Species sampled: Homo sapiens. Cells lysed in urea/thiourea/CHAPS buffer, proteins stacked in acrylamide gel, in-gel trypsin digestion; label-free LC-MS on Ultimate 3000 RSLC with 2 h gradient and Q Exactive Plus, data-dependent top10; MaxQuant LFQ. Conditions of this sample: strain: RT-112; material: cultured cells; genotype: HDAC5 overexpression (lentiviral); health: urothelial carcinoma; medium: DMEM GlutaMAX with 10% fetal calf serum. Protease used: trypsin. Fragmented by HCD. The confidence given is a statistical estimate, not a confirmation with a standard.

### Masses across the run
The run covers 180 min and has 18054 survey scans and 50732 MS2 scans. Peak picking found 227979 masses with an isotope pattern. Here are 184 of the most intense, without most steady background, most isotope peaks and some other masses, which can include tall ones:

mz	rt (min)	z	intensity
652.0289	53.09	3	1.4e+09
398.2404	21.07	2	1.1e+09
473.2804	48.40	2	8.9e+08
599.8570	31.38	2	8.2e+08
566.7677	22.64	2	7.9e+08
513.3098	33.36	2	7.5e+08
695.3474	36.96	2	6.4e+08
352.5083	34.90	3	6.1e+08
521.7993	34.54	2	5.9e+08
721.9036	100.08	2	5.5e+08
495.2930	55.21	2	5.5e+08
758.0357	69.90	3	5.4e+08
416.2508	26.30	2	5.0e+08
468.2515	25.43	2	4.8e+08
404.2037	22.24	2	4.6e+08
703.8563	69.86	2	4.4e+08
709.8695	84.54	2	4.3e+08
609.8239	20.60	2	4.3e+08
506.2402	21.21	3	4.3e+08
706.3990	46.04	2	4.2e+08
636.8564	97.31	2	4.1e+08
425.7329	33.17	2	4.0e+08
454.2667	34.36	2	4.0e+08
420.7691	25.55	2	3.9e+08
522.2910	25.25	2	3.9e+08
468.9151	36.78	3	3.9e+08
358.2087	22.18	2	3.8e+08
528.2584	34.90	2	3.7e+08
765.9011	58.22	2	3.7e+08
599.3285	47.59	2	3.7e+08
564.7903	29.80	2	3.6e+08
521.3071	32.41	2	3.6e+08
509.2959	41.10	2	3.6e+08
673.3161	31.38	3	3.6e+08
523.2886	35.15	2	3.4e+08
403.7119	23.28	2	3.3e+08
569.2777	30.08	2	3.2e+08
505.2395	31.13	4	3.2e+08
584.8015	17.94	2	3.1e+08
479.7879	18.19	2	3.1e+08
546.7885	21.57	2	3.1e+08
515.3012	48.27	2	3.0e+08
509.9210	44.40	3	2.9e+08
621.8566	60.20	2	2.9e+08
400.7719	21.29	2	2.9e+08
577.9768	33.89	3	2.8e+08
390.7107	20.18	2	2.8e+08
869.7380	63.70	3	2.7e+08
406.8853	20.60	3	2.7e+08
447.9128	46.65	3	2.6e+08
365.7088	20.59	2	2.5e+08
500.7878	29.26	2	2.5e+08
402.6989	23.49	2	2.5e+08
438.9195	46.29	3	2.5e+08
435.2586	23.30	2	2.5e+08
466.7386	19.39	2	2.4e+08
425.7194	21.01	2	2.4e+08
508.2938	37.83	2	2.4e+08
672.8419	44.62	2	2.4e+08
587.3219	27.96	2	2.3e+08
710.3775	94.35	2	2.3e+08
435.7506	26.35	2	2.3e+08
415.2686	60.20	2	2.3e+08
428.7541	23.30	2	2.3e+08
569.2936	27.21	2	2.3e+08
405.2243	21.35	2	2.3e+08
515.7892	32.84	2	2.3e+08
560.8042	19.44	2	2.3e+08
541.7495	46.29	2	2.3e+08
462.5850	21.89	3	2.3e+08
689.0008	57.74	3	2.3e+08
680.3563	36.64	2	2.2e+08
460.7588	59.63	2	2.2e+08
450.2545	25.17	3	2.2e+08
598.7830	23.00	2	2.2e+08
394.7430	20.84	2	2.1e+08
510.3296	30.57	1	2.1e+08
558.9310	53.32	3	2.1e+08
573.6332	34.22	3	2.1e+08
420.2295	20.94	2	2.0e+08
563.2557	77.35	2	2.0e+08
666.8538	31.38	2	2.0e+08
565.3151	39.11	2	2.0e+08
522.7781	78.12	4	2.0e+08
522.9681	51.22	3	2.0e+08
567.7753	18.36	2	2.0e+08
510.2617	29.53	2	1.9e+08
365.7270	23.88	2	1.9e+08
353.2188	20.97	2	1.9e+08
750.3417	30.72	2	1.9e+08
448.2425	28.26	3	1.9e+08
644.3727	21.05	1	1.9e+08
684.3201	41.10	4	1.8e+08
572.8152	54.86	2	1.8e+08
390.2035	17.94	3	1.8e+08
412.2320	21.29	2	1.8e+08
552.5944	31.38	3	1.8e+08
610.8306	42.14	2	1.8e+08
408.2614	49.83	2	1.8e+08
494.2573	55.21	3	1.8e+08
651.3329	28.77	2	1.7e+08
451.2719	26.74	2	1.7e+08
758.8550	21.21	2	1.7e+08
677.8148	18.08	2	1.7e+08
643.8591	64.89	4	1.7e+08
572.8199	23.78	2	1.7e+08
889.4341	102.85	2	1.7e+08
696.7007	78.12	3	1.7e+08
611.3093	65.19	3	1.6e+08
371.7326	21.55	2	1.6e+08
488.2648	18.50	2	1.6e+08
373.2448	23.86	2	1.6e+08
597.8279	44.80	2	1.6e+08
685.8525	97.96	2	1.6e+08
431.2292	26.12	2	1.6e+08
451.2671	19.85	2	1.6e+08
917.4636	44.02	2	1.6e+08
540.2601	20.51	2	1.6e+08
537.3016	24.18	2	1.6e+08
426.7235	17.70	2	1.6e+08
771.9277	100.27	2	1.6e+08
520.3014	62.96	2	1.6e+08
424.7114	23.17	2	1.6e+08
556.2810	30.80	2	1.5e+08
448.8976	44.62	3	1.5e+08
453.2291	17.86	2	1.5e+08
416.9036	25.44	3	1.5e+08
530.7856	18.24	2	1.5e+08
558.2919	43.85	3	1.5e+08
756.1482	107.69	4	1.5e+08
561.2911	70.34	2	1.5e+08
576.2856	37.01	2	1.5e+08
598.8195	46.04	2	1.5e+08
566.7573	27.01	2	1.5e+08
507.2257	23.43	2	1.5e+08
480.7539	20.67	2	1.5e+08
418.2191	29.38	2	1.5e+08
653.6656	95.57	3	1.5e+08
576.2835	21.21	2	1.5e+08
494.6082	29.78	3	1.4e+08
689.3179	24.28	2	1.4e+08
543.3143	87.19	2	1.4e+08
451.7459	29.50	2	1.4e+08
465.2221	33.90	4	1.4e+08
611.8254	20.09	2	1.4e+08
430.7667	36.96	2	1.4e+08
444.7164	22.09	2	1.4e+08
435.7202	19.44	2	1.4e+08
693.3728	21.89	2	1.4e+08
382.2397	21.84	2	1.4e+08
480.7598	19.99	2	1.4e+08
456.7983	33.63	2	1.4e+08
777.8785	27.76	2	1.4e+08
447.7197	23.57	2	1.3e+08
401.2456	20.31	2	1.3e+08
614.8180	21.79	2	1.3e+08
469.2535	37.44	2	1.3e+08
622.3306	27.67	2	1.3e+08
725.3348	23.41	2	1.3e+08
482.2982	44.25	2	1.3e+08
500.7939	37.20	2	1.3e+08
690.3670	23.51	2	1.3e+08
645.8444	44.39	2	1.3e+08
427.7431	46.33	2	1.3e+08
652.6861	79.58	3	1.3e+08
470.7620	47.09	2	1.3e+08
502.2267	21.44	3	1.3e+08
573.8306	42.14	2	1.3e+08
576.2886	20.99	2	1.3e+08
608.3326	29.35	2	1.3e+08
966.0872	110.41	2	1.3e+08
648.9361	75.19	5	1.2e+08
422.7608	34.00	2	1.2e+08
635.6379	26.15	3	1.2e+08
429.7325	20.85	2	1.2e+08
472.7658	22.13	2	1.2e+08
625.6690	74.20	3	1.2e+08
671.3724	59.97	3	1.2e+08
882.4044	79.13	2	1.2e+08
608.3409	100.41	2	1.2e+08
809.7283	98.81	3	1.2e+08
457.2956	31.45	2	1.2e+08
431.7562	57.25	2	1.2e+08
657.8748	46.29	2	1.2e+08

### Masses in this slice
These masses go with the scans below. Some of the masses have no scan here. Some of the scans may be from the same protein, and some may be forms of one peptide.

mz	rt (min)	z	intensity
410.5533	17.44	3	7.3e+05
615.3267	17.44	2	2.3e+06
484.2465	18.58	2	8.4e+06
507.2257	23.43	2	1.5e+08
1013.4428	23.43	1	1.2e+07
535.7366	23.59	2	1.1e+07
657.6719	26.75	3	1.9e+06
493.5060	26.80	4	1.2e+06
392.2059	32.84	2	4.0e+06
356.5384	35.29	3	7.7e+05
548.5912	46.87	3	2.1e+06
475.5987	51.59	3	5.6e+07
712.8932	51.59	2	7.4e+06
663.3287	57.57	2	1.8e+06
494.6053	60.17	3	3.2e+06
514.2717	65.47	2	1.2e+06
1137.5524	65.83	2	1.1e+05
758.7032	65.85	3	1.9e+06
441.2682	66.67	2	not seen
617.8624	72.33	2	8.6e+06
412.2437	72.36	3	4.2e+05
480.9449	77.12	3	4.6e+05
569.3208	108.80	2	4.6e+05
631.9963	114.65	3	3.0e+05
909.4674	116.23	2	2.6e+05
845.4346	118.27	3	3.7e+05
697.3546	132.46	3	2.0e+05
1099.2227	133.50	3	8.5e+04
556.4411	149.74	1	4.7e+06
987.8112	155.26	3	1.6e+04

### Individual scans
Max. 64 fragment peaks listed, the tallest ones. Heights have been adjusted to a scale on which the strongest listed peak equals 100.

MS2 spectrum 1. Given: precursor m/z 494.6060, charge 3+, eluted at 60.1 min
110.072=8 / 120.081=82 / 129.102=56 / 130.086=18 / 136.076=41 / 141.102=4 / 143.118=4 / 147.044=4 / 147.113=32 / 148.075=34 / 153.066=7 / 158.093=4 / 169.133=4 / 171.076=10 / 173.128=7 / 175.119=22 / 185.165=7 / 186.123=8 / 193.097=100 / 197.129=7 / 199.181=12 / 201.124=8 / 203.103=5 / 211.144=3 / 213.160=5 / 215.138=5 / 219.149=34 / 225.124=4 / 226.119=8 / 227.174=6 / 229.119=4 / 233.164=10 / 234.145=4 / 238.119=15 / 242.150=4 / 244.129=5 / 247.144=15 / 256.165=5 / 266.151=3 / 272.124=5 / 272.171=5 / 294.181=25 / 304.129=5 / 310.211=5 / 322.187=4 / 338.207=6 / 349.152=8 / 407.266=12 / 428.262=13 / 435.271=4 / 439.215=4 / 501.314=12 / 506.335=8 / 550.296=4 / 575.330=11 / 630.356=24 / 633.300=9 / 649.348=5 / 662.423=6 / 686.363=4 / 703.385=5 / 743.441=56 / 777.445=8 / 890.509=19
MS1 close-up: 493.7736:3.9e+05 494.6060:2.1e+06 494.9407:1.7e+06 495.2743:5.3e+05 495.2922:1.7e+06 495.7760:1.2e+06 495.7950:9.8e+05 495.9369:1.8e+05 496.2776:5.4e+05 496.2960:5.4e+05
Putative IDs:
#1 (+57.02)-YQLDKDGVVLFK (75%)
#2 something unlisted (25%)
Matched peaks:
193.097  a1
120.081  F immonium
129.102  y1-H2O
136.076  Y immonium
147.113  y1
294.181  y2
130.086  y1-NH3
407.266  y3
777.445  y7
349.152  b2
506.335  y4
662.423  y6
272.124  int DGV
256.165  int GVV

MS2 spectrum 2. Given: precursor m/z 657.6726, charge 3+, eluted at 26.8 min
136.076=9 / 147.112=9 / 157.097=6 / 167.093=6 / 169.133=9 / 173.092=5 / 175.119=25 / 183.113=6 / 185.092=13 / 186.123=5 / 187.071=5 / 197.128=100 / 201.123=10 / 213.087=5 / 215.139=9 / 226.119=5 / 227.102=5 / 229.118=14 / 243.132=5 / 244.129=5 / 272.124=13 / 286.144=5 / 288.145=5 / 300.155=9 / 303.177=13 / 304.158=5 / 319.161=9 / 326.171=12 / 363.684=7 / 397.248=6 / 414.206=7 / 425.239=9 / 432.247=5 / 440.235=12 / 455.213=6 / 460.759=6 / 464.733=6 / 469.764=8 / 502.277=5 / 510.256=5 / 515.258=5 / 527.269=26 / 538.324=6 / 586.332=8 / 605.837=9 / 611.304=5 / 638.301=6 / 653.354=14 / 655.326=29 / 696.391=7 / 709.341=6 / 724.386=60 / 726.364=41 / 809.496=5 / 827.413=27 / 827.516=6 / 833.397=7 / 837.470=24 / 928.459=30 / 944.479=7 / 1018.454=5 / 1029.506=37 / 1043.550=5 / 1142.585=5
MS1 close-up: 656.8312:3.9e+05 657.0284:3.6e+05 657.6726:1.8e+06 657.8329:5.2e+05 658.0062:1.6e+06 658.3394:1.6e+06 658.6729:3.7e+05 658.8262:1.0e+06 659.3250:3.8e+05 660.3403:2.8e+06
Putative IDs:
#1 (+43.01)-IIEVVDAIM(+15.99)TTAQSHQR (90%)
Matched peaks:
726.364  y6
928.459  y8
655.326  y5
827.413  y7
527.269  y4
175.119  y1
303.177  y2
440.235  y3
300.155  int DAI
319.161  y5-H2O++
414.206  y7++
363.684  y6++
638.301  y5-NH3
709.341  y6-NH3
157.097  b1
464.733  y8++
1043.550  b9

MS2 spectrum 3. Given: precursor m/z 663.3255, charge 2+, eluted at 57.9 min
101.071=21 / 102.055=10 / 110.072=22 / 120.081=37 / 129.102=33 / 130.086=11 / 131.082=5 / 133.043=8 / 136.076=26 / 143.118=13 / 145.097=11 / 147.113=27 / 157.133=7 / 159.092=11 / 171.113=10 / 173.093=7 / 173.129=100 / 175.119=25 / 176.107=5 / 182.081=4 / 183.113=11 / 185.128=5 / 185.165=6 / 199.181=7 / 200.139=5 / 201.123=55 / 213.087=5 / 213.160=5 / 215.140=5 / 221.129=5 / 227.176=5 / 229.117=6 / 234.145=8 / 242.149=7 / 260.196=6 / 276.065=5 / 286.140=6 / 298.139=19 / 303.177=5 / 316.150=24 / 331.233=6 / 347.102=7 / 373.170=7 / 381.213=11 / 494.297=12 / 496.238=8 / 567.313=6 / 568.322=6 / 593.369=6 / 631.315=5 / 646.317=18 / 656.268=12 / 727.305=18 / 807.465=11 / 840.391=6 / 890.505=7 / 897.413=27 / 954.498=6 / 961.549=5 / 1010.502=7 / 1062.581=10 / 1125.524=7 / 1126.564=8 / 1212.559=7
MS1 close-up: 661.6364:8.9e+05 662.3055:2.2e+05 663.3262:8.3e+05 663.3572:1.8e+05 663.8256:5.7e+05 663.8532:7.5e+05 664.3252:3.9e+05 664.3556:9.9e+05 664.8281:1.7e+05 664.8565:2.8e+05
Putative IDs:
#1 ISDLGLAC(+57.02)DFSK (99%)
Matched peaks:
173.129  a2
201.123  b2
120.081  F immonium
129.102  y1-H2O
897.413  y8
147.113  y1
316.150  b3
298.139  b3-H2O
727.305  y6
143.118  int LG-CO
656.268  y5
183.113  b2-H2O
130.086  y1-NH3
381.213  y3
171.113  int LG
133.043  C(cam) immonium
496.238  y4
234.145  y2
1010.502  y9
347.102  int AC(+57.02)D
1125.524  y10
157.133  int LA-CO
1212.559  y11
373.170  int SDLG
242.149  int GLA
840.391  y7
286.140  int DLG
229.117  int DL
185.128  int LA
276.065  int C(+57.02)D
Looks chimeric with: TVTAM(+15.99)DVVYALK (2+, m/z 663.85): y2 260.196, y3 331.233, y4 494.297, y5 593.369, y7 807.465, y8 954.498

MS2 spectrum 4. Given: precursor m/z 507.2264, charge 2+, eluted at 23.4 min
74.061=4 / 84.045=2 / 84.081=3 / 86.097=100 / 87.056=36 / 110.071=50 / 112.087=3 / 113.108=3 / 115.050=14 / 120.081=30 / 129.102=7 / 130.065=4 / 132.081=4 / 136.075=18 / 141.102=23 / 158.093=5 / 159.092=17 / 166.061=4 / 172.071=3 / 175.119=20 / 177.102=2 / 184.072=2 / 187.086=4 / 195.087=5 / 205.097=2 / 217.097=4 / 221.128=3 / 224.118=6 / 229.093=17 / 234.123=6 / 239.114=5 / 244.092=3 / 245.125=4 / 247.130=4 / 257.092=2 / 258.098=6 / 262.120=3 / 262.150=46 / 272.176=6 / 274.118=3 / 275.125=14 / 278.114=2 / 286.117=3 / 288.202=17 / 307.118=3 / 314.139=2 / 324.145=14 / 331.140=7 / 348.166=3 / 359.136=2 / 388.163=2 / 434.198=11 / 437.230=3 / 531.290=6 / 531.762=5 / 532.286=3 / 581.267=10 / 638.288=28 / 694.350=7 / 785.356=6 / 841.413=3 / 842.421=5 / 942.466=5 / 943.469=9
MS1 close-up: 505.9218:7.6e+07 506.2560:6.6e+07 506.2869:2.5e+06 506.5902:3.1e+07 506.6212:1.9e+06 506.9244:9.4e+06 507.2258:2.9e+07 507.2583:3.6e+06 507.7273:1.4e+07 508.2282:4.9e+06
Putative IDs:
#1 GGNFGFGDSR (99%)
Matched peaks:
262.150  y2
87.056  a2
120.081  F immonium
638.288  y6
175.119  y1
229.093  b3
115.050  b2
434.198  y4
581.267  y5
785.356  y7
158.093  y1-NH3
245.125  y2-NH3
112.087  R-NH3 immonium
262.120  int GFG
359.136  b4-NH3

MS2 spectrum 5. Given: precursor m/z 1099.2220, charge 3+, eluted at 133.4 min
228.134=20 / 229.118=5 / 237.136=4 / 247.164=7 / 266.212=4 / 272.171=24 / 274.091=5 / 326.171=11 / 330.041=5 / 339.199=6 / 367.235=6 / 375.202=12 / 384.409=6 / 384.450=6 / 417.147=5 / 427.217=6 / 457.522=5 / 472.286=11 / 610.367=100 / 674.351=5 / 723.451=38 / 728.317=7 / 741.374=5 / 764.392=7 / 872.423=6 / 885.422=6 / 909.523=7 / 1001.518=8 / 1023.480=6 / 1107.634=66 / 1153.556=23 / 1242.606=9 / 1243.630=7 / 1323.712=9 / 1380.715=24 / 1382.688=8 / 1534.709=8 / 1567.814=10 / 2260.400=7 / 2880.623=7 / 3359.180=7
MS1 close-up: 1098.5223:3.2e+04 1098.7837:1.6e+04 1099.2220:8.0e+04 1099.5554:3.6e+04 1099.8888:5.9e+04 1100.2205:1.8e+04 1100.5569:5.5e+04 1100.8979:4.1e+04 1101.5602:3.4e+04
Putative IDs:
#1 NIFLGEVEVPLDTWDWGSEPTWLPLQPR as its M+1 isotope (90%)
Matched peaks:
610.367  y5
1107.634  y9
723.451  y6
272.171  y2
1380.715  y12
228.134  b2
375.202  b3
326.171  int EVP
1323.712  y11
1001.518  b9
909.523  y7
427.217  int PLDT
885.422  b8-NH3
674.351  b6
229.118  int EV

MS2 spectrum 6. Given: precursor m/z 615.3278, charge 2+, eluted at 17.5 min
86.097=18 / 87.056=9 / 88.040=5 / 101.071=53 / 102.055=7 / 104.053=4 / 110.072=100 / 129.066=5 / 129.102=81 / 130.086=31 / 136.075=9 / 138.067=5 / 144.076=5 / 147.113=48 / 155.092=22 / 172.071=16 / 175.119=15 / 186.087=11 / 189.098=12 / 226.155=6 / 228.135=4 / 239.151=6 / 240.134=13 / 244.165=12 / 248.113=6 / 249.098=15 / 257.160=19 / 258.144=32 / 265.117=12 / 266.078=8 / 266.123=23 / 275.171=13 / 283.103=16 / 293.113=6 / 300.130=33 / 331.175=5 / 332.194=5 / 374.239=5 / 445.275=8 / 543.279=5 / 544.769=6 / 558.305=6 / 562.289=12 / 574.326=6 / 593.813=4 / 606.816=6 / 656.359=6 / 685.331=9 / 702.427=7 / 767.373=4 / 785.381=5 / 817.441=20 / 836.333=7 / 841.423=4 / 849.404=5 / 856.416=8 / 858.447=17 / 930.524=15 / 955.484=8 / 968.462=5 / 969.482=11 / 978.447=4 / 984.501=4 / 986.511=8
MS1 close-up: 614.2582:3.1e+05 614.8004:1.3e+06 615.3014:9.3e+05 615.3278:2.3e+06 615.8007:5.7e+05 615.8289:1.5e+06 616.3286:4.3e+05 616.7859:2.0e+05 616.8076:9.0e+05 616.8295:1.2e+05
Putative IDs:
#1 NGQIDKEAVQK (99%)
Matched peaks:
129.102  y1-H2O
101.071  Q immonium
147.113  y1
300.130  b3
258.144  y2-NH3
130.086  y1-NH3
817.441  y7
257.160  y2-H2O
86.097  L/I immonium
283.103  b3-NH3
172.071  b2
930.524  y8
275.171  y2
87.056  a1
856.416  b8
445.275  y4
955.484  b9
102.055  E immonium
606.816  p-NH3++
558.305  y10++
88.040  D immonium
785.381  b7
374.239  y3
144.076  a2
767.373  b7-H2O

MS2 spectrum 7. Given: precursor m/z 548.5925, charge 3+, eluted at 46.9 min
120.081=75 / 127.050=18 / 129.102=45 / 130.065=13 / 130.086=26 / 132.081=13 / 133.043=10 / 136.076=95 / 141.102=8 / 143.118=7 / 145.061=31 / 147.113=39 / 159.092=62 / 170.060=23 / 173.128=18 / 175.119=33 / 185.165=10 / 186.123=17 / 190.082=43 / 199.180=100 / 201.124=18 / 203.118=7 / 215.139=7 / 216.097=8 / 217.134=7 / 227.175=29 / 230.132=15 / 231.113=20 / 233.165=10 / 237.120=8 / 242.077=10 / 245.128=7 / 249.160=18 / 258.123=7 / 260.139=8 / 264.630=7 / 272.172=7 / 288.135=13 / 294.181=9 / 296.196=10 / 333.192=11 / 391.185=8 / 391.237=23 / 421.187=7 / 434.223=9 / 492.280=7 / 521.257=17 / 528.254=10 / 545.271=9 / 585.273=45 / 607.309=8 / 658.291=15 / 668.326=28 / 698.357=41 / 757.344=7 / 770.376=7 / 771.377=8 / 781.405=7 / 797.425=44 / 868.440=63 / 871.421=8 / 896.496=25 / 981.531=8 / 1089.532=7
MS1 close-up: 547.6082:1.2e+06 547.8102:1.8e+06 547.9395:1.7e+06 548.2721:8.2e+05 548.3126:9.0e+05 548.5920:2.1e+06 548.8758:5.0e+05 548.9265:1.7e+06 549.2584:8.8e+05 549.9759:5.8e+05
Putative IDs:
#1 (+57.02)-DC(+57.02)GATWVVLGHSER (35%)
#2 something unlisted (65%)
Matched peaks:
159.092  W immonium
585.273  y5
797.425  y7
698.357  y6
175.119  y1
145.061  a1
896.496  y8
133.043  C(cam) immonium
528.254  y4
264.630  y4++

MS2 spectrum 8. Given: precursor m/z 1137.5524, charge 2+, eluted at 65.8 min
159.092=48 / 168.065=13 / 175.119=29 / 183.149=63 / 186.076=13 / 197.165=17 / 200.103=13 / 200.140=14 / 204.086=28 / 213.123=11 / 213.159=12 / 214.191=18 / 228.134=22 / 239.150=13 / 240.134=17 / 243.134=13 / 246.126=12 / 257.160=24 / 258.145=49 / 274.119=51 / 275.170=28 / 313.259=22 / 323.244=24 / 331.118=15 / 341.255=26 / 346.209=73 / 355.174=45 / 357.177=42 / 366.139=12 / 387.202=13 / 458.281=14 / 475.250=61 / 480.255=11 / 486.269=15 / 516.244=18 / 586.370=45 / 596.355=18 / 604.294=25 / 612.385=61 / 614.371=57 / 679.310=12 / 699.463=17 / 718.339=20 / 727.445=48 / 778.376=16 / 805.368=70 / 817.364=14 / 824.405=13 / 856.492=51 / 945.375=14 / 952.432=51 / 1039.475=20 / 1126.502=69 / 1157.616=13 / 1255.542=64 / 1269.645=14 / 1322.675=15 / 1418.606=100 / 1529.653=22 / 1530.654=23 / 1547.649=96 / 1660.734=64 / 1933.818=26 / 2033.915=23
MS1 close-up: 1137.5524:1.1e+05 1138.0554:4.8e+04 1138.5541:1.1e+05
Putative IDs:
#1 KIVSWLEYESSFSNEEAQK (99%)
Matched peaks:
1418.606  y12
1547.649  y13
346.209  y3
805.368  y7
1126.502  y10
1255.542  y11
1660.734  y14
475.250  y4
614.371  b5
856.492  b7
274.119  int SW
952.432  y8
258.145  y2-NH3
159.092  W immonium
727.445  b6
586.370  a5
275.170  y2
341.255  b3
604.294  y5
257.160  y2-H2O
323.244  b3-H2O
1530.654  y13-H2O iso1
313.259  a3
1529.653  y13-H2O
1039.475  y9
718.339  y6
516.244  int SWLE
214.191  a2
596.355  b5-H2O
486.269  int IVSW
1322.675  b11
200.103  int AQ
243.134  int LE
387.202  int SWL
213.159  int IV
246.126  int SW-CO

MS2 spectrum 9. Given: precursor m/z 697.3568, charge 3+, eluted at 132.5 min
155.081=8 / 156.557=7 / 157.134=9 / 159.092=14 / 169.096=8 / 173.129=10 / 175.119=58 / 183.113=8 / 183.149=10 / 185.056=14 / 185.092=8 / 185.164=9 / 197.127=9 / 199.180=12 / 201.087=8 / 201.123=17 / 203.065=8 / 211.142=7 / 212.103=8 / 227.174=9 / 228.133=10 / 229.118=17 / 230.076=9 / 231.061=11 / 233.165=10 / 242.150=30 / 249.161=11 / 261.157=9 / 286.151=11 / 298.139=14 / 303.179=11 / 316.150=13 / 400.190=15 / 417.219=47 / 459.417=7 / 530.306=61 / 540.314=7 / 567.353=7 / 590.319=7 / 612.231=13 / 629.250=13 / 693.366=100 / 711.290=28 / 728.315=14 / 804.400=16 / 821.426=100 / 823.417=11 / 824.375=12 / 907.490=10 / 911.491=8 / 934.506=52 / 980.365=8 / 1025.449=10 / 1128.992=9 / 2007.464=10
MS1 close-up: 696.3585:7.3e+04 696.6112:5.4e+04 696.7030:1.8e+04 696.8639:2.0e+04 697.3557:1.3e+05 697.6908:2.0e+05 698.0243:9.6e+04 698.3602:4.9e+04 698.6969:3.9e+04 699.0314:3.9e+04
Putative IDs:
#1 NN(+0.98)DGNLVIDSLLQYINQR (65%)
#2 N(+0.98)NDGNLVIDSLLQYINQR (30%)
The site of the modification is ambiguous.
Matched peaks for the first candidate:
693.366  y5
821.426  y6
530.306  y4
175.119  y1
934.506  y7
417.219  y3
242.150  int LQ
711.290  b7-NH3
229.118  int ID
201.123  int SL
804.400  y6-NH3
400.190  y3-NH3
728.315  b7
185.056  int DS-H2O
298.139  int IDS-H2O
612.231  b6-NH3
316.150  int IDS
629.250  b6
824.375  b8-NH3
199.180  int LL-CO
231.061  int N(+0.98)D
286.151  y2-NH3
303.179  y2
228.133  int NL
173.129  int SL-CO
1025.449  b10-H2O
230.076  b2
227.174  int LL
203.065  int DS
183.113  int SL-H2O

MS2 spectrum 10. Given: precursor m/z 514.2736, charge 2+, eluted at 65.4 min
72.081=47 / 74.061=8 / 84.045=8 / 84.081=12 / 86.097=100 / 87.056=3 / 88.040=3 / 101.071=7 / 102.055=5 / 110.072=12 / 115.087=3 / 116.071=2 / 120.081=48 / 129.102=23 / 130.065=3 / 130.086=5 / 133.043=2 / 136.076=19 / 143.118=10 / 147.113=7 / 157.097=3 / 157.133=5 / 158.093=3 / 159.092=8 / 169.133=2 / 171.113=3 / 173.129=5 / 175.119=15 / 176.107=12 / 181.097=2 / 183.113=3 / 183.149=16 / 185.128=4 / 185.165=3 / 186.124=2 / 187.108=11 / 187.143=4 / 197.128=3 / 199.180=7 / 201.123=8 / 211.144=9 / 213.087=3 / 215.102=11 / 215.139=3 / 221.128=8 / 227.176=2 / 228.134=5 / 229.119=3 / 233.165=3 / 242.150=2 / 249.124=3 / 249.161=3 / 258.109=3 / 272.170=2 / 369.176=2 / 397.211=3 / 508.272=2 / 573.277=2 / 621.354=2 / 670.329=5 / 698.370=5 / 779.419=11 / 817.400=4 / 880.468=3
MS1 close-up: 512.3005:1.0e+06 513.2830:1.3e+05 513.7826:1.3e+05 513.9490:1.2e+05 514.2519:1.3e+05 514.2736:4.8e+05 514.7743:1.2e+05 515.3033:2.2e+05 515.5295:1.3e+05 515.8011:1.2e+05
Putative IDs:
#1 FTGTLFWR (75%)
#2 PIFPPWDR (5%)
#3 something unlisted (20%)
More than one peptide fits the precursor and some of the fragments.
Matched peaks for the first candidate:
86.097  L/I immonium
120.081  F immonium
175.119  y1
779.419  y6
159.092  W immonium
221.128  a2
74.061  T immonium
158.093  y1-NH3
249.124  b2
880.468  y7
508.272  y3
621.354  y4

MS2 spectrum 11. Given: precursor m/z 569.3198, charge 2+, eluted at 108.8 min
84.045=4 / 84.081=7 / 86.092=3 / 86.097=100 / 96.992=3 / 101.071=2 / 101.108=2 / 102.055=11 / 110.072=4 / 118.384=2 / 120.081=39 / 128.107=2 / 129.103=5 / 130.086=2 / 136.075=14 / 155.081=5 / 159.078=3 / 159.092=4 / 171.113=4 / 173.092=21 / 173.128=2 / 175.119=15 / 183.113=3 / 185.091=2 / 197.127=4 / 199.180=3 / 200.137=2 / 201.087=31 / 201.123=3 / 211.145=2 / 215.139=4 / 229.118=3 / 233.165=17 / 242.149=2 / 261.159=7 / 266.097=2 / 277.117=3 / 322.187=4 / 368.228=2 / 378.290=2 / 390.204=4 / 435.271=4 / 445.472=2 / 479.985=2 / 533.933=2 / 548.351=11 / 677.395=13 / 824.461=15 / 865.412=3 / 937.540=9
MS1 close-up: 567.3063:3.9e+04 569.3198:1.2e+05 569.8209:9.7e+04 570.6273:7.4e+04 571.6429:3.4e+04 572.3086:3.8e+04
Putative IDs:
#1 AELFELLFR (50%)
#2 AEIFEIIFR (50%)
Leucine and isoleucine cannot be told apart here.
Matched peaks for the first candidate:
86.097  L/I immonium
120.081  F immonium
201.087  b2
173.092  a2
233.165  int LF-CO
824.461  y6
175.119  y1
677.395  y5
102.055  E immonium
548.351  y4
937.540  y7
261.159  int LF
435.271  y3
322.187  y2
84.045  E-H2O immonium
390.204  int ELF
277.117  int FE

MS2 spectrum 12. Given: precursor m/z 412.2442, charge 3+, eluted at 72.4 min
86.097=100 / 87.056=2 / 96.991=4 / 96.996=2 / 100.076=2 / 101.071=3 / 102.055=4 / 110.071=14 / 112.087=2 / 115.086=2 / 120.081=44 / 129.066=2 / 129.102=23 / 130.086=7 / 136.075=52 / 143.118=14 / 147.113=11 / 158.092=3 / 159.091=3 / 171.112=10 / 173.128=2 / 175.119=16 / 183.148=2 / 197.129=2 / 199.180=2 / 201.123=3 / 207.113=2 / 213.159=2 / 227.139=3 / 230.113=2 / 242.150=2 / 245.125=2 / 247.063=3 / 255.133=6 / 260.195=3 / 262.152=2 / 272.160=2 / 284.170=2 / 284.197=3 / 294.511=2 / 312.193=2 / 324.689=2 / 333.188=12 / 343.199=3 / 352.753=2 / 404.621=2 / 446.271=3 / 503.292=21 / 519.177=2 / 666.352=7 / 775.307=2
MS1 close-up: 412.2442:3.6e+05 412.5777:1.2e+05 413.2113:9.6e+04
Putative IDs:
#1 ATGILLYGLASR (99%)
Matched peaks:
86.097  L/I immonium
136.075  Y immonium
503.292  y5
175.119  y1
143.118  int GI-CO
333.188  y3
171.112  int GI
666.352  y6
284.197  int GIL
343.199  b4
446.271  y4
158.092  y1-NH3
230.113  b3
262.152  y2
242.150  int GLA
272.160  int TGI
245.125  y2-NH3
112.087  R-NH3 immonium

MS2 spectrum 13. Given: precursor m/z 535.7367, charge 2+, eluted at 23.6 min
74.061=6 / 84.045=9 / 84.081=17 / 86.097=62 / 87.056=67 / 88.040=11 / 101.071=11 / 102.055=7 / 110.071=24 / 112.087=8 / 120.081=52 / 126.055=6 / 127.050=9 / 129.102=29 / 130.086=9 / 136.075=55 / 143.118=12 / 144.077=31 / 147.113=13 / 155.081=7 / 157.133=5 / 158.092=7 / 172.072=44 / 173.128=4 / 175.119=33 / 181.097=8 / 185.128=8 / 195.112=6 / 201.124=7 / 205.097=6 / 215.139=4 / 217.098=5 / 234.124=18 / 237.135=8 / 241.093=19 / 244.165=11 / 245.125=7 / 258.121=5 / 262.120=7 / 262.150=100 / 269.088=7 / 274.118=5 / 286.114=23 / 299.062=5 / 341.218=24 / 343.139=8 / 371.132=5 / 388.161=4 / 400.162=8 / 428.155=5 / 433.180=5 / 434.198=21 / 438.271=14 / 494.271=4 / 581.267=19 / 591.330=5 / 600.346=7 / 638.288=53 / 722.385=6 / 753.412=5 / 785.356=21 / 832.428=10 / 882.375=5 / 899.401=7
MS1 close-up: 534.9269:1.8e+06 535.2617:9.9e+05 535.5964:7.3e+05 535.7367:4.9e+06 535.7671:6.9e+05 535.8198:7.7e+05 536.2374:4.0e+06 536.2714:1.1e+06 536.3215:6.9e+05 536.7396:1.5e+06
Compared with scan 4, the neutral mass is about 57.02 Da heavier. The peaks in common include scan 4's y1, y2, y4, y5, y6 and y7. Shifted by that mass: scan 4's b2 to 172.072, b3 to 286.114.
Putative IDs:
#1 (+57.02)-GGNFGFGDSR (70%)
#2 something unlisted (30%)
Matched peaks:
262.150  y2
87.056  a1
638.288  y6
120.081  F immonium
172.072  b2
175.119  y1
144.077  a2
286.114  b3
434.198  y4
785.356  y7
581.267  y5
234.124  int NF-CO
88.040  D immonium
112.087  R-NH3 immonium
269.088  b3-NH3
899.401  y8
262.120  int NF
245.125  y2-NH3
158.092  y1-NH3
205.097  int FG
258.121  a3
882.375  y8-NH3
433.180  b4

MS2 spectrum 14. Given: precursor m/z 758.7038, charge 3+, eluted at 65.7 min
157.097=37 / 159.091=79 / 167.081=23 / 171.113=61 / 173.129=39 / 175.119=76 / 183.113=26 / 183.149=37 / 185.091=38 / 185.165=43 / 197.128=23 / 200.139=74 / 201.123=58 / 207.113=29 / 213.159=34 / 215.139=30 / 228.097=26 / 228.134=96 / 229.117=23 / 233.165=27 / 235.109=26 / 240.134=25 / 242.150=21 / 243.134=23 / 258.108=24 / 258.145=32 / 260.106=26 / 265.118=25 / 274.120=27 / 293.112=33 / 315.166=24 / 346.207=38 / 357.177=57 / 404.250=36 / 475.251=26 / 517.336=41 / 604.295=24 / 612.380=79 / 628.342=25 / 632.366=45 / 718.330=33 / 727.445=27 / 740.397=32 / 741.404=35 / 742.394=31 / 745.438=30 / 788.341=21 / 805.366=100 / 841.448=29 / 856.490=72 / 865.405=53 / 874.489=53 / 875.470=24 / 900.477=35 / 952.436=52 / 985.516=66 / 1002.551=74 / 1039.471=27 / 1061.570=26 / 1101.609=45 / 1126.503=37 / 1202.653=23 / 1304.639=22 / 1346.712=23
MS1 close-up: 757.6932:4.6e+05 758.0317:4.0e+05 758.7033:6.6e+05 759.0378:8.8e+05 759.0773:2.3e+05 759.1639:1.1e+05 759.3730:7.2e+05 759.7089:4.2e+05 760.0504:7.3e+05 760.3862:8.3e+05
Same neutral mass as scan 8, in a different charge state and at about the same time. The peaks in common include scan 8's y3, y4, y5, y6, y7, y8, y9 and y10.
Putative IDs:
#1 KIVSWLEYESSFSNEEAQK (99%)
Matched peaks:
805.366  y7
159.091  W immonium
856.490  b7
952.436  y8
346.207  y3
1126.503  y10
718.330  y6
258.145  y2-NH3
1039.471  y9
727.445  b6
475.251  y4
604.295  y5
1304.639  b11-H2O
788.341  y7-NH3

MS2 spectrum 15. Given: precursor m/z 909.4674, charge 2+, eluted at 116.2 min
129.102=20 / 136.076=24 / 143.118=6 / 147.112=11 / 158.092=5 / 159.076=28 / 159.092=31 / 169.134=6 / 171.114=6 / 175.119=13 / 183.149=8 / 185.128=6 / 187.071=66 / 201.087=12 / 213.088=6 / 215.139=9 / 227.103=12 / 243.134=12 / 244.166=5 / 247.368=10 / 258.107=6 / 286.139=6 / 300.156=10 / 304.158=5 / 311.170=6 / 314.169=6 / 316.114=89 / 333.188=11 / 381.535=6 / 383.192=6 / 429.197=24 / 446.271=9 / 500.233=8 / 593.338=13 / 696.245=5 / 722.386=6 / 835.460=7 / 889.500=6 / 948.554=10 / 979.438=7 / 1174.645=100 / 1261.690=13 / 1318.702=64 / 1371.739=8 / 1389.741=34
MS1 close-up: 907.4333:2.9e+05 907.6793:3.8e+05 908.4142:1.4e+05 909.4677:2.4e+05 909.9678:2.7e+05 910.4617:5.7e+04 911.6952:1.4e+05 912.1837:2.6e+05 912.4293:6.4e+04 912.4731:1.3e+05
Putative IDs:
#1 DAELAGSPELLEFLGTR (99%)
Matched peaks:
1174.645  y10
316.114  b3
187.071  b2
1318.702  y12
1389.741  y13
159.076  a2
429.197  b4
175.119  y1
593.338  y5
1261.690  y11
243.134  int EL
201.087  int AE
227.103  int PE
333.188  y3
948.554  y8
215.139  int EL-CO
446.271  y4
1371.739  y13-H2O
500.233  b5
835.460  y7
314.169  int AEL
171.114  int LG
143.118  int LG-CO
185.128  int LA
722.386  y6
158.092  y1-NH3

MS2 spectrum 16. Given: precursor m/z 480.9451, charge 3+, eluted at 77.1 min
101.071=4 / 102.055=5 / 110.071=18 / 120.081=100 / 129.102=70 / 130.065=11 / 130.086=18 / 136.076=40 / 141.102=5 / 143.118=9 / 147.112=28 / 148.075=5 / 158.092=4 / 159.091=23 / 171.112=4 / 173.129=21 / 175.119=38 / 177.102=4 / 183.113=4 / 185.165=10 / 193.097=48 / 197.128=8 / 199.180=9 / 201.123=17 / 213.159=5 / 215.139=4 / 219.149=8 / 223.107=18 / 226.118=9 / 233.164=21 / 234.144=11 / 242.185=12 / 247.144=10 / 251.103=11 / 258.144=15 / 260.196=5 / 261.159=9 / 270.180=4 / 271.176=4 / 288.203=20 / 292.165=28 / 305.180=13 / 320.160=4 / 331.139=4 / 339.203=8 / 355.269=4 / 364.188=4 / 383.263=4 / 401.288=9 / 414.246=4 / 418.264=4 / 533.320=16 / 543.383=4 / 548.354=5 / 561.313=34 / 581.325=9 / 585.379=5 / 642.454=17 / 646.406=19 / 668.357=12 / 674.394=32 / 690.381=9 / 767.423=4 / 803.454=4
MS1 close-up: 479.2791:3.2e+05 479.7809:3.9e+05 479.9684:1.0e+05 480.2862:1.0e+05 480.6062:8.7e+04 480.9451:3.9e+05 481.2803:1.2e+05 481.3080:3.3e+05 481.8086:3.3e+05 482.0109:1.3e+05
Putative IDs:
#1 (+57.02)-RLSFLVSYIASK (65%)
#2 something unlisted (35%)
Matched peaks:
120.081  F immonium
129.102  y1-H2O
136.076  Y immonium
561.313  b4
674.394  b5
147.112  y1
130.086  y1-NH3
201.123  y4-NH3++
533.320  a4
305.180  y3
668.357  y6
234.144  y2
581.325  y5
414.246  b3
767.423  y7
418.264  y4

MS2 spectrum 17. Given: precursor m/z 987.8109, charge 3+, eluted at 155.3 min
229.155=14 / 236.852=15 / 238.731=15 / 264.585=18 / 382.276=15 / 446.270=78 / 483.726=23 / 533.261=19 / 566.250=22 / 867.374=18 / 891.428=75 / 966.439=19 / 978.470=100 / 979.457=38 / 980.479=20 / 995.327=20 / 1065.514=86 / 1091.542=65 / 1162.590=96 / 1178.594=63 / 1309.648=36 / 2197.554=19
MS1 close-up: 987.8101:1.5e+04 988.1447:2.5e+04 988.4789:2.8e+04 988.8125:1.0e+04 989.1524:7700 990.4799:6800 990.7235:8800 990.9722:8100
Putative IDs:
#1 GHSHFVSDVVISSDGQFALSGSWDGTLR (90%)
Matched peaks:
978.470  y9
1162.590  y11
1065.514  b10
446.270  y4
891.428  y8
1091.542  y10
1178.594  b11
1309.648  y12
483.726  b9++
566.250  b5
966.439  b9
533.261  b10++
867.374  b8

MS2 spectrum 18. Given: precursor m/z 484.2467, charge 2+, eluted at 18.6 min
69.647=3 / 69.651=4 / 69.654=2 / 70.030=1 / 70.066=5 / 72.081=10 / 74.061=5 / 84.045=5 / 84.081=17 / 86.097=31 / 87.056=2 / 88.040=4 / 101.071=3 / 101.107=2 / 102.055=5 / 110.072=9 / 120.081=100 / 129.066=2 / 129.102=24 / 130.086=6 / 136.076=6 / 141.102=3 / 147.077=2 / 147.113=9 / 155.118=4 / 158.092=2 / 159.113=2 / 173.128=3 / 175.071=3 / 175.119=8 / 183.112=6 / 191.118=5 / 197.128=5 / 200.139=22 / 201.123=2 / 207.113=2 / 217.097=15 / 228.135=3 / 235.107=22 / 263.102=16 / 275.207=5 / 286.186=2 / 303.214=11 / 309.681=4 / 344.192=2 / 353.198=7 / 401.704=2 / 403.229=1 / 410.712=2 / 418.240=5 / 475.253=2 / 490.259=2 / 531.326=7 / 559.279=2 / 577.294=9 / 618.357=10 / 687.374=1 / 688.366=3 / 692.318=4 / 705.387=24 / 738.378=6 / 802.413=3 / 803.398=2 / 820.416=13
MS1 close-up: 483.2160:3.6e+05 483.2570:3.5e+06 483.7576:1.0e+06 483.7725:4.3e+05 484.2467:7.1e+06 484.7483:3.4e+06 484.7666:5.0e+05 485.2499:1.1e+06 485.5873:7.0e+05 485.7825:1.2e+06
Putative IDs:
#1 FDSSLDRK (99%)
Matched peaks:
120.081  F immonium
86.097  L/I immonium
129.102  y1-H2O
705.387  y6
235.107  a2
84.081  K-NH3 immonium
263.102  b2
820.416  y7
303.214  y2
618.357  y5
147.113  y1
531.326  y4
353.198  y6++
183.112  int SL-H2O
130.086  y1-NH3
418.240  y3
88.040  D immonium
309.681  y5++
175.071  int SS
173.128  int SL-CO
688.366  y6-NH3
410.712  y7++
147.077  int SS-CO
344.192  y6-H2O++
286.186  y2-NH3
101.107  K immonium
401.704  y7-H2O++
201.123  int SL
687.374  y6-H2O

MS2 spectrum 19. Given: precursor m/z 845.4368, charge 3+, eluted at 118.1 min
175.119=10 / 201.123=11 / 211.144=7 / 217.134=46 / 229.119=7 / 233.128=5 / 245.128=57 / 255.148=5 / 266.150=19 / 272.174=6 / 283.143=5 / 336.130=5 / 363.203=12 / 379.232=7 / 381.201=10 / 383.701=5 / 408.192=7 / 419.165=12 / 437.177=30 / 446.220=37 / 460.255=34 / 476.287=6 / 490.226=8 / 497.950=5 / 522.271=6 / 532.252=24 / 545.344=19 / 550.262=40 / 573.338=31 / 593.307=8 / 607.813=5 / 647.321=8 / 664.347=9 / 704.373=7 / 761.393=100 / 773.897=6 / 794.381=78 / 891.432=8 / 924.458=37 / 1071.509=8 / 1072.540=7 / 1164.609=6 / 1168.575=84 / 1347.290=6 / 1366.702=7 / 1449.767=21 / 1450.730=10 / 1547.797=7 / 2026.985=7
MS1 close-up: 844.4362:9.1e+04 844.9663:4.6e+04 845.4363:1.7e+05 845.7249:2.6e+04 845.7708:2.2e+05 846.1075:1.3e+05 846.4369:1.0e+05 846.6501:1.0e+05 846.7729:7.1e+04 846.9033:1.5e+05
Putative IDs:
#1 (-17.03)-QSHTLPFPPPPALPFYPASAYPR (99%)
Matched peaks:
761.393  y7
1168.575  y10
794.381  b7
245.128  y4-NH3++
550.262  b5
446.220  b8++
924.458  y8
460.255  int PPPPA
573.338  int PPPPAL
437.177  b4
532.252  b5-H2O
1449.767  y13
266.150  int PPA
363.203  int PPPA
419.165  b4-H2O
175.119  y1
381.201  y7++
664.347  y6
1071.509  y9
647.321  b6
891.432  b8
490.226  int PASAY
593.307  y5
379.232  int PPAL
408.192  int PFY
1366.702  b13
211.144  int LP
476.287  int PPPAL
272.174  y2
773.897  y14++
255.148  y2-NH3
336.130  b3

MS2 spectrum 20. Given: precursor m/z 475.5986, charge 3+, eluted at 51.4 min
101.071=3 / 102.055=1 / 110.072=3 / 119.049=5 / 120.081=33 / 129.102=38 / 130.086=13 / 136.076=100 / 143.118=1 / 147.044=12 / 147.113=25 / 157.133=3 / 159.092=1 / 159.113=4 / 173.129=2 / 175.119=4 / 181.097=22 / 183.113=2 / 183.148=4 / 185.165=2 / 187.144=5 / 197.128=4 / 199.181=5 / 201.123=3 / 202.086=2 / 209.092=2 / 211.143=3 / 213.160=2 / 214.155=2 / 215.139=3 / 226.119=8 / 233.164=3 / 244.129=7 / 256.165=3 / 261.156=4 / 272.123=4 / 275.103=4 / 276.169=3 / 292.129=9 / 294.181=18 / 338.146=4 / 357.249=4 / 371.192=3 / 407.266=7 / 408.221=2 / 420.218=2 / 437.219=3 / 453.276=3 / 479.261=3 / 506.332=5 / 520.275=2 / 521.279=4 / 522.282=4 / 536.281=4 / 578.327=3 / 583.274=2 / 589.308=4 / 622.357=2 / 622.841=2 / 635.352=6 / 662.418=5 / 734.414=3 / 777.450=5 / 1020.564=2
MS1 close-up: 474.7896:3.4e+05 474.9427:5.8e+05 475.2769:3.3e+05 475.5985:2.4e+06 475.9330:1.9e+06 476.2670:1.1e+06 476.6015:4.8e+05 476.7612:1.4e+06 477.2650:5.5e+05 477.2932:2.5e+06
Putative IDs:
#1 YQLDKDGVVLFK (99%)
Matched peaks:
136.076  Y immonium
129.102  y1-H2O
120.081  F immonium
147.113  y1
294.181  y2
130.086  y1-NH3
292.129  b2
407.266  y3
244.129  int DK
506.332  y4
777.450  y7
662.418  y6
275.103  b2-NH3
272.123  int DGV
276.169  y2-H2O
371.192  int DGVV
453.276  y8++
256.165  int GVV
101.071  Q immonium
185.165  int VL-CO
213.160  int VL
622.357  y11-H2O++
1020.564  y9
622.841  y11-NH3++

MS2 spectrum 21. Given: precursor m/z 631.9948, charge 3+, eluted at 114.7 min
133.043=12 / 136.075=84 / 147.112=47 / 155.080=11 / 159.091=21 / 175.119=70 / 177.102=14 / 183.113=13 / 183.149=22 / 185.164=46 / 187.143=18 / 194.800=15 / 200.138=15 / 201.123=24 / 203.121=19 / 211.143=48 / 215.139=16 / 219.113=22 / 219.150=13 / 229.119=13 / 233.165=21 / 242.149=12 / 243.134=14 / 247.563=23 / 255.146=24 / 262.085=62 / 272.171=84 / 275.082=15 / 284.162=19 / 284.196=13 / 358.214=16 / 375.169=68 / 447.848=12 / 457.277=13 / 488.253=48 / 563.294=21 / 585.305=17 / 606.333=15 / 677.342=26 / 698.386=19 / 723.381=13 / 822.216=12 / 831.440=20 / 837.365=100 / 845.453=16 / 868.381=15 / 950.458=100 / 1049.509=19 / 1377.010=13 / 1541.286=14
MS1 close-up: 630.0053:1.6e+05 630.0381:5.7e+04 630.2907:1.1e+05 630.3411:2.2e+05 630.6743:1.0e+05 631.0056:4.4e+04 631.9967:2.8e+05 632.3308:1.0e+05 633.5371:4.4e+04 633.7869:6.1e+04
Putative IDs:
#1 TC(+57.02)LIPLFVLC(+57.02)NYQPR (99%)
Matched peaks:
950.458  y7
837.365  y6
136.075  Y immonium
272.171  y2
175.119  y1
375.169  b3
262.085  b2
211.143  int IP
488.253  b4
677.342  y5
255.146  y2-NH3
183.149  int IP-CO
563.294  y4
1049.509  y8
698.386  b6
585.305  b5
358.214  int PLF
845.453  b7
275.082  int C(+57.02)N
457.277  int PLFV
133.043  C(cam) immonium

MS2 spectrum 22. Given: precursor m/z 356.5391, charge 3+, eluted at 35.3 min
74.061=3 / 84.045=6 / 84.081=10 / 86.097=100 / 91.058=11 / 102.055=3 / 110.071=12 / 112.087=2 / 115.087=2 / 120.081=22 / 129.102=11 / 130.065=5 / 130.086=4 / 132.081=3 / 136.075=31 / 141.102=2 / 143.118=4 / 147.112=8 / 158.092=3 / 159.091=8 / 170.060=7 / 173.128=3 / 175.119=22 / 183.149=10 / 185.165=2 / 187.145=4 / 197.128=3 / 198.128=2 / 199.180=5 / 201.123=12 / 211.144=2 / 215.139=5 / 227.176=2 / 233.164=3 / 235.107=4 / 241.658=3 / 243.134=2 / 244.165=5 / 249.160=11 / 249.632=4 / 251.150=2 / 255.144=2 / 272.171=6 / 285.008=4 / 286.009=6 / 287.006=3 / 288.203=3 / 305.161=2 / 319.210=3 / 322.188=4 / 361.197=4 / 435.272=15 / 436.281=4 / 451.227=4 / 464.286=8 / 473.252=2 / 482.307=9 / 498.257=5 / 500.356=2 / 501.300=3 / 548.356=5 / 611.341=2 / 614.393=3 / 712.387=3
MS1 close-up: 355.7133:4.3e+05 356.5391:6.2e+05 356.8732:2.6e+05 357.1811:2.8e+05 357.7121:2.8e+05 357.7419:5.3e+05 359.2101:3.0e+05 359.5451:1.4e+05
Putative IDs:
#1 LLETIHWR (99%)
Matched peaks:
86.097  L/I immonium
175.119  y1
110.071  H immonium
159.091  W immonium
84.045  E-H2O immonium
199.180  a2
498.257  y3
249.632  y3++
361.197  y2
712.387  y5
102.055  E immonium
158.092  y1-NH3
74.061  T immonium
227.176  b2
112.087  R-NH3 immonium
611.341  y4

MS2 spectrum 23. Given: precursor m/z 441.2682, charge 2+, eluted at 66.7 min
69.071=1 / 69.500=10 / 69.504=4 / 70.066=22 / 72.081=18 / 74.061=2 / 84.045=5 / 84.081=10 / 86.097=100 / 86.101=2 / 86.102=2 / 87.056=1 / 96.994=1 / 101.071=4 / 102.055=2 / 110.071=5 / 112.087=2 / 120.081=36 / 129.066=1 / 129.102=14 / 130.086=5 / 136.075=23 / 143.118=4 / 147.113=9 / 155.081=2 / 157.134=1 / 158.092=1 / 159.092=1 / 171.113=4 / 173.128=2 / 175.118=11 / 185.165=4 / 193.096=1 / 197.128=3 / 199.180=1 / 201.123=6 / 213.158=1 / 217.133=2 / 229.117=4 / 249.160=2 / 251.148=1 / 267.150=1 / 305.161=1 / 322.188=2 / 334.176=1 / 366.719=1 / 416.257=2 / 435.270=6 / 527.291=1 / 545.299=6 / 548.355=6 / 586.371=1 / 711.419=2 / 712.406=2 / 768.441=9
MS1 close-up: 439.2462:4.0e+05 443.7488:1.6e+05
Putative IDs:
#1 LGYLLFR (99%)
Matched peaks:
86.097  L/I immonium
120.081  F immonium
136.075  Y immonium
175.118  y1
768.441  y6
548.355  y4
435.270  y3
171.113  b2
143.118  a2
711.419  y5
112.087  R-NH3 immonium
322.188  y2
158.092  y1-NH3
334.176  b3
305.161  y2-NH3

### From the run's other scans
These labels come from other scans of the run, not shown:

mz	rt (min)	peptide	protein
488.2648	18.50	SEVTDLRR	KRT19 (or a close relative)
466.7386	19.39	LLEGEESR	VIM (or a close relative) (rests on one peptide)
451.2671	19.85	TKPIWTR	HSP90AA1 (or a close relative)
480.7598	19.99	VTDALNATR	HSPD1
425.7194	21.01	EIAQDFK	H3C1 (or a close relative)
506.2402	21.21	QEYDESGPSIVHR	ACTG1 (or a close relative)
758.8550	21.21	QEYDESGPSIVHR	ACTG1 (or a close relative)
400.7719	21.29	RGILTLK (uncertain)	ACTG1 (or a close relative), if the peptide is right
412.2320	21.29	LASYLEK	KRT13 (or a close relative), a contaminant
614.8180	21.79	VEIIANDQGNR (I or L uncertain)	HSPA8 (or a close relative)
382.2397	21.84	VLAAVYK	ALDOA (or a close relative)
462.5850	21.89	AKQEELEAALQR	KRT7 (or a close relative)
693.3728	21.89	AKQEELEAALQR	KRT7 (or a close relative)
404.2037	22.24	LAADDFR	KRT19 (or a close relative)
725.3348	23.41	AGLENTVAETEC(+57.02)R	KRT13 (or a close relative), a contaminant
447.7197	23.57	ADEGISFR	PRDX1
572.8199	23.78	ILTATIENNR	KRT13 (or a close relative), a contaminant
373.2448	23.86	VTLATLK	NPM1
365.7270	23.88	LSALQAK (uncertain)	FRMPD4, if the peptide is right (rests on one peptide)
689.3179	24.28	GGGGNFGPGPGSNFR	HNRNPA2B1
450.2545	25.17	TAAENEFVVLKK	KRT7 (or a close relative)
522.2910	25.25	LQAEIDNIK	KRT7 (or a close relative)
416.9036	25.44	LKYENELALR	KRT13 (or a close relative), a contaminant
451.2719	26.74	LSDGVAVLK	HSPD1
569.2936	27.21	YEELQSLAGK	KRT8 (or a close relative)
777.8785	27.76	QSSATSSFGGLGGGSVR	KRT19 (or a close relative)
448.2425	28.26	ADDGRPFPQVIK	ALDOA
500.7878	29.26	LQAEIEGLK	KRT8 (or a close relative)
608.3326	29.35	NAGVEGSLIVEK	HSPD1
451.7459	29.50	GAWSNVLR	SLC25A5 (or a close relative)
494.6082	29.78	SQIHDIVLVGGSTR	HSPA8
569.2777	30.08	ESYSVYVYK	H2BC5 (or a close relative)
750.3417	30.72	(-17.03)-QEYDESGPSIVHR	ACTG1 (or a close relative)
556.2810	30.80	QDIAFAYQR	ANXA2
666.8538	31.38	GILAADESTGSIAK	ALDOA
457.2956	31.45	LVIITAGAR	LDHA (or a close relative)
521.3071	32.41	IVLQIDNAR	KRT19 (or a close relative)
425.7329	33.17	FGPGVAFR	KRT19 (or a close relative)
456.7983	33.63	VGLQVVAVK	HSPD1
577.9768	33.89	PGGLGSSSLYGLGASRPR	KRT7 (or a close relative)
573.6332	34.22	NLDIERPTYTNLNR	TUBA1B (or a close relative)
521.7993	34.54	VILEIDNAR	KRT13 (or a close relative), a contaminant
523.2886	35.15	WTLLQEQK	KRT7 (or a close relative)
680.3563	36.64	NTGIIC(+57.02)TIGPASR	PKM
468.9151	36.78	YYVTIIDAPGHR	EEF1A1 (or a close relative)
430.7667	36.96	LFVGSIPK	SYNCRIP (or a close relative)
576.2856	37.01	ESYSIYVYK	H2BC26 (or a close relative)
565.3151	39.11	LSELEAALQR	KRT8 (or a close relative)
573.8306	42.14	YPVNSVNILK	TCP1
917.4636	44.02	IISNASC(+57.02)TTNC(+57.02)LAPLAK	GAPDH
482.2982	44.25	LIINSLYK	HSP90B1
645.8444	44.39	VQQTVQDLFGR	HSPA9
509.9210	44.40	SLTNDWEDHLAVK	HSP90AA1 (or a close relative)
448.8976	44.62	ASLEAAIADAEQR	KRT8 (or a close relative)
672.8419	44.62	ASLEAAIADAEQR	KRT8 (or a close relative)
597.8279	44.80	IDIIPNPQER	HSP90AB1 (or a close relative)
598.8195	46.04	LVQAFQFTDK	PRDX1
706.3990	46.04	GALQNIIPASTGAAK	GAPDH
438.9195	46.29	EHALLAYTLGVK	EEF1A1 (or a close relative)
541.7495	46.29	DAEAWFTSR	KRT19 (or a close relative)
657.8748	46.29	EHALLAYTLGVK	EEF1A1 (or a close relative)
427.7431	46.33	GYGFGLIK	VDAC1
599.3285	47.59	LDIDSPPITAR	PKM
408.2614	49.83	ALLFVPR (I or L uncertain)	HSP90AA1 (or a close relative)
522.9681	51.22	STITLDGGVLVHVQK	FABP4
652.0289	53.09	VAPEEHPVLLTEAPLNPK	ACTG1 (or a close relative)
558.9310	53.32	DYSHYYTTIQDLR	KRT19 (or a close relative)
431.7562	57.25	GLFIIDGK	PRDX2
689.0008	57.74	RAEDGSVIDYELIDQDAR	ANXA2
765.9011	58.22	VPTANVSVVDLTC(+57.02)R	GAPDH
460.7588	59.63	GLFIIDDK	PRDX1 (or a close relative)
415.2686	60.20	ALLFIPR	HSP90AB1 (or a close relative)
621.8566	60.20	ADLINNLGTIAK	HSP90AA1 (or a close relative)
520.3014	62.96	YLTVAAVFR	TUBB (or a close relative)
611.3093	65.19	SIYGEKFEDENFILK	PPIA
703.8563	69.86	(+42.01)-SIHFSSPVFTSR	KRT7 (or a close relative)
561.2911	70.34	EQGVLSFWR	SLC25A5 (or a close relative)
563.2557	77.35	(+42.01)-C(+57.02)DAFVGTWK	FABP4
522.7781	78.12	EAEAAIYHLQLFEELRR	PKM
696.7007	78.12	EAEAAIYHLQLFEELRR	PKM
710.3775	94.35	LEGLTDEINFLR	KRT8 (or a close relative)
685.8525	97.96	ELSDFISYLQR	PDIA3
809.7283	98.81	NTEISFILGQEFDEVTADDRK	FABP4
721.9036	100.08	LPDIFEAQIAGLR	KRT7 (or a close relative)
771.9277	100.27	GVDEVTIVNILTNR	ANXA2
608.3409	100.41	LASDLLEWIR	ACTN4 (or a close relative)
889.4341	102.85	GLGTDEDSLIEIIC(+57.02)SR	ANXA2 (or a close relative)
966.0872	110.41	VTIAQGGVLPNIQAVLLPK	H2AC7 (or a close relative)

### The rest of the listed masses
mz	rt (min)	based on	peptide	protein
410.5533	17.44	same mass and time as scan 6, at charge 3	NGQIDKEAVQK	PFKP
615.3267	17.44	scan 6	NGQIDKEAVQK	PFKP
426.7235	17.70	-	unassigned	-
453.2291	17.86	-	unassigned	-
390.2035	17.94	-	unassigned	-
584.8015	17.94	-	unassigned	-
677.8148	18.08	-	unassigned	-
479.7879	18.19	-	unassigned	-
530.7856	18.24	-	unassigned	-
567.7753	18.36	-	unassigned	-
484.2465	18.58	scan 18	FDSSLDRK	FKBP4
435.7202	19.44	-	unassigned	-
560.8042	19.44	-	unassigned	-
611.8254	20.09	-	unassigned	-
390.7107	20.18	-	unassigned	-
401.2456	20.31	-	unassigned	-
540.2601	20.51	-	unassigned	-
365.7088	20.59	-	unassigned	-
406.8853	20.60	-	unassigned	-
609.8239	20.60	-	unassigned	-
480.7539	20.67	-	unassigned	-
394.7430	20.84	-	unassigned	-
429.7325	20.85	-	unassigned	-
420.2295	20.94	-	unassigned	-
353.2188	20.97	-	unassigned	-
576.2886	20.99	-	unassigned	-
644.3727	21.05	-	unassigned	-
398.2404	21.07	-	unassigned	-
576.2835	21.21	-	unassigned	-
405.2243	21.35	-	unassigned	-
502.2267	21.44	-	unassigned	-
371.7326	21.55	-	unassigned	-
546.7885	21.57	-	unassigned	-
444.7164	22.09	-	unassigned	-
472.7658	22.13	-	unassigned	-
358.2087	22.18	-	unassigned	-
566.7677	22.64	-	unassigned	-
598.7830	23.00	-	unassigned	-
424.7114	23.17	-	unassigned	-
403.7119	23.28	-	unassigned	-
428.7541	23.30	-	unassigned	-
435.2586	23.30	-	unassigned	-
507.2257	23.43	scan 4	GGNFGFGDSR	HNRNPA2B1
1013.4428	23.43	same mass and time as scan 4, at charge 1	GGNFGFGDSR	HNRNPA2B1
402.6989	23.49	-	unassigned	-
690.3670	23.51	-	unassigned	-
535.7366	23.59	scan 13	(+57.02)-GGNFGFGDSR (uncertain)	HNRNPA2B1, if the peptide is right
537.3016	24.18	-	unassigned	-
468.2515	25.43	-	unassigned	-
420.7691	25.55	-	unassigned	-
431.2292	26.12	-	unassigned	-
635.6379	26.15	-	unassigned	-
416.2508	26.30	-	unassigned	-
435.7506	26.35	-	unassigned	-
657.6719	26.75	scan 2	(+43.01)-IIEVVDAIM(+15.99)TTAQSHQR	PFKP
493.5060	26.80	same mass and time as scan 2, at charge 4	(+43.01)-IIEVVDAIM(+15.99)TTAQSHQR	PFKP
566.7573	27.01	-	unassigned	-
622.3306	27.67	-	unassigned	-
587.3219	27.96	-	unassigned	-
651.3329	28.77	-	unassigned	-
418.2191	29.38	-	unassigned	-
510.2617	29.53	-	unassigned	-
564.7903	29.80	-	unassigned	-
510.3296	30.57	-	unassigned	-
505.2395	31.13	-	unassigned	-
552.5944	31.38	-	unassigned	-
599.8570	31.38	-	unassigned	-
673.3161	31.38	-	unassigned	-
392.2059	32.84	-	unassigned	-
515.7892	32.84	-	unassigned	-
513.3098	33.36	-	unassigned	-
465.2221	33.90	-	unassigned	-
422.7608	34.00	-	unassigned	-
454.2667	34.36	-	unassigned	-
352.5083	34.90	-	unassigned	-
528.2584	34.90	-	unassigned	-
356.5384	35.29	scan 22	LLETIHWR	ZMYM3
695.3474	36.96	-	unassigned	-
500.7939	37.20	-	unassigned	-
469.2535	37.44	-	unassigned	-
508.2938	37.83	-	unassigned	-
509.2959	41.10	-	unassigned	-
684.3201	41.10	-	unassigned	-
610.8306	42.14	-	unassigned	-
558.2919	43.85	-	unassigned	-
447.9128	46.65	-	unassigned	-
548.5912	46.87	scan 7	(+57.02)-DC(+57.02)GATWVVLGHSER (only a guess)	TPI1, if the peptide is right
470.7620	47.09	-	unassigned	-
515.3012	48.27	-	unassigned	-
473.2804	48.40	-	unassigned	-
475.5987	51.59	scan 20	YQLDKDGVVLFK	P4HB
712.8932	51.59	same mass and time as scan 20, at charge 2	YQLDKDGVVLFK	P4HB
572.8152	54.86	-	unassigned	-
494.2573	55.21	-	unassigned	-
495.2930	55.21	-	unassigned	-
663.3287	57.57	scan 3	ISDLGLAC(+57.02)DFSK	GRK2 (or a close relative)
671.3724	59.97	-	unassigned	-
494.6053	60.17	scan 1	(+57.02)-YQLDKDGVVLFK (uncertain)	P4HB, if the peptide is right
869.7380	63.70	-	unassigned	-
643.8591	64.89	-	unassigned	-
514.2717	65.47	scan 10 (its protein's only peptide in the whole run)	FTGTLFWR (uncertain)	ATP8B1, if the peptide is right (rests on one peptide)
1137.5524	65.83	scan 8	KIVSWLEYESSFSNEEAQK	FKBP4
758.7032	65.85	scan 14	KIVSWLEYESSFSNEEAQK	FKBP4
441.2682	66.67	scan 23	LGYLLFR	GRK2
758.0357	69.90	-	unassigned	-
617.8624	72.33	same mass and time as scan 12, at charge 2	ATGILLYGLASR	QARS1
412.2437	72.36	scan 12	ATGILLYGLASR	QARS1
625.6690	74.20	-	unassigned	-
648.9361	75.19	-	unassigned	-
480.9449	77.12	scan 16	(+57.02)-RLSFLVSYIASK (uncertain)	QARS1, if the peptide is right
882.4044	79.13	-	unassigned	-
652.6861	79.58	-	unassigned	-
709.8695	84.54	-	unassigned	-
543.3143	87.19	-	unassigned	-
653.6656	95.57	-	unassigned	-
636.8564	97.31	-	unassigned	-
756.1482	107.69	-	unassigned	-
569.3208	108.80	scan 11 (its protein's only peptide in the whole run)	AELFELLFR (I or L uncertain)	GJE1 (or a close relative) (rests on one peptide)
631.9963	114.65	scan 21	TC(+57.02)LIPLFVLC(+57.02)NYQPR	SLC29A3
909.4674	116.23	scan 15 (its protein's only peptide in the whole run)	DAELAGSPELLEFLGTR	HS1BP3 (rests on one peptide)
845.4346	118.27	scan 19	(-17.03)-QSHTLPFPPPPALPFYPASAYPR	FAM120A
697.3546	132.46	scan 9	NN(+0.98)DGNLVIDSLLQYINQR (site uncertain)	MEST
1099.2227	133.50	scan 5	NIFLGEVEVPLDTWDWGSEPTWLPLQPR as its M+1 isotope	SYTL1
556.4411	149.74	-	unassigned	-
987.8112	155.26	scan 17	GHSHFVSDVVISSDGQFALSGSWDGTLR	RACK1

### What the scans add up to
- Scans 2 and 6: 2 peptides of ATP-dependent 6-phosphofructokinase, platelet type (PFKP, Q01813). These scans cover residues 151-161 and 194-210 of its 784 residues.
- Scans 3 and 23: 2 peptides of Beta-adrenergic receptor kinase 1 (GRK2, P25098). These scans cover residues 63-69 and 333-344 of its 689 residues. 1 of the peptides could also come from a close relative.
- Scans 8, 14 and 18: 2 peptides of Peptidyl-prolyl cis-trans isomerase FKBP4 (FKBP4, Q02790). These scans cover residues 67-74 and 295-313 of its 459 residues.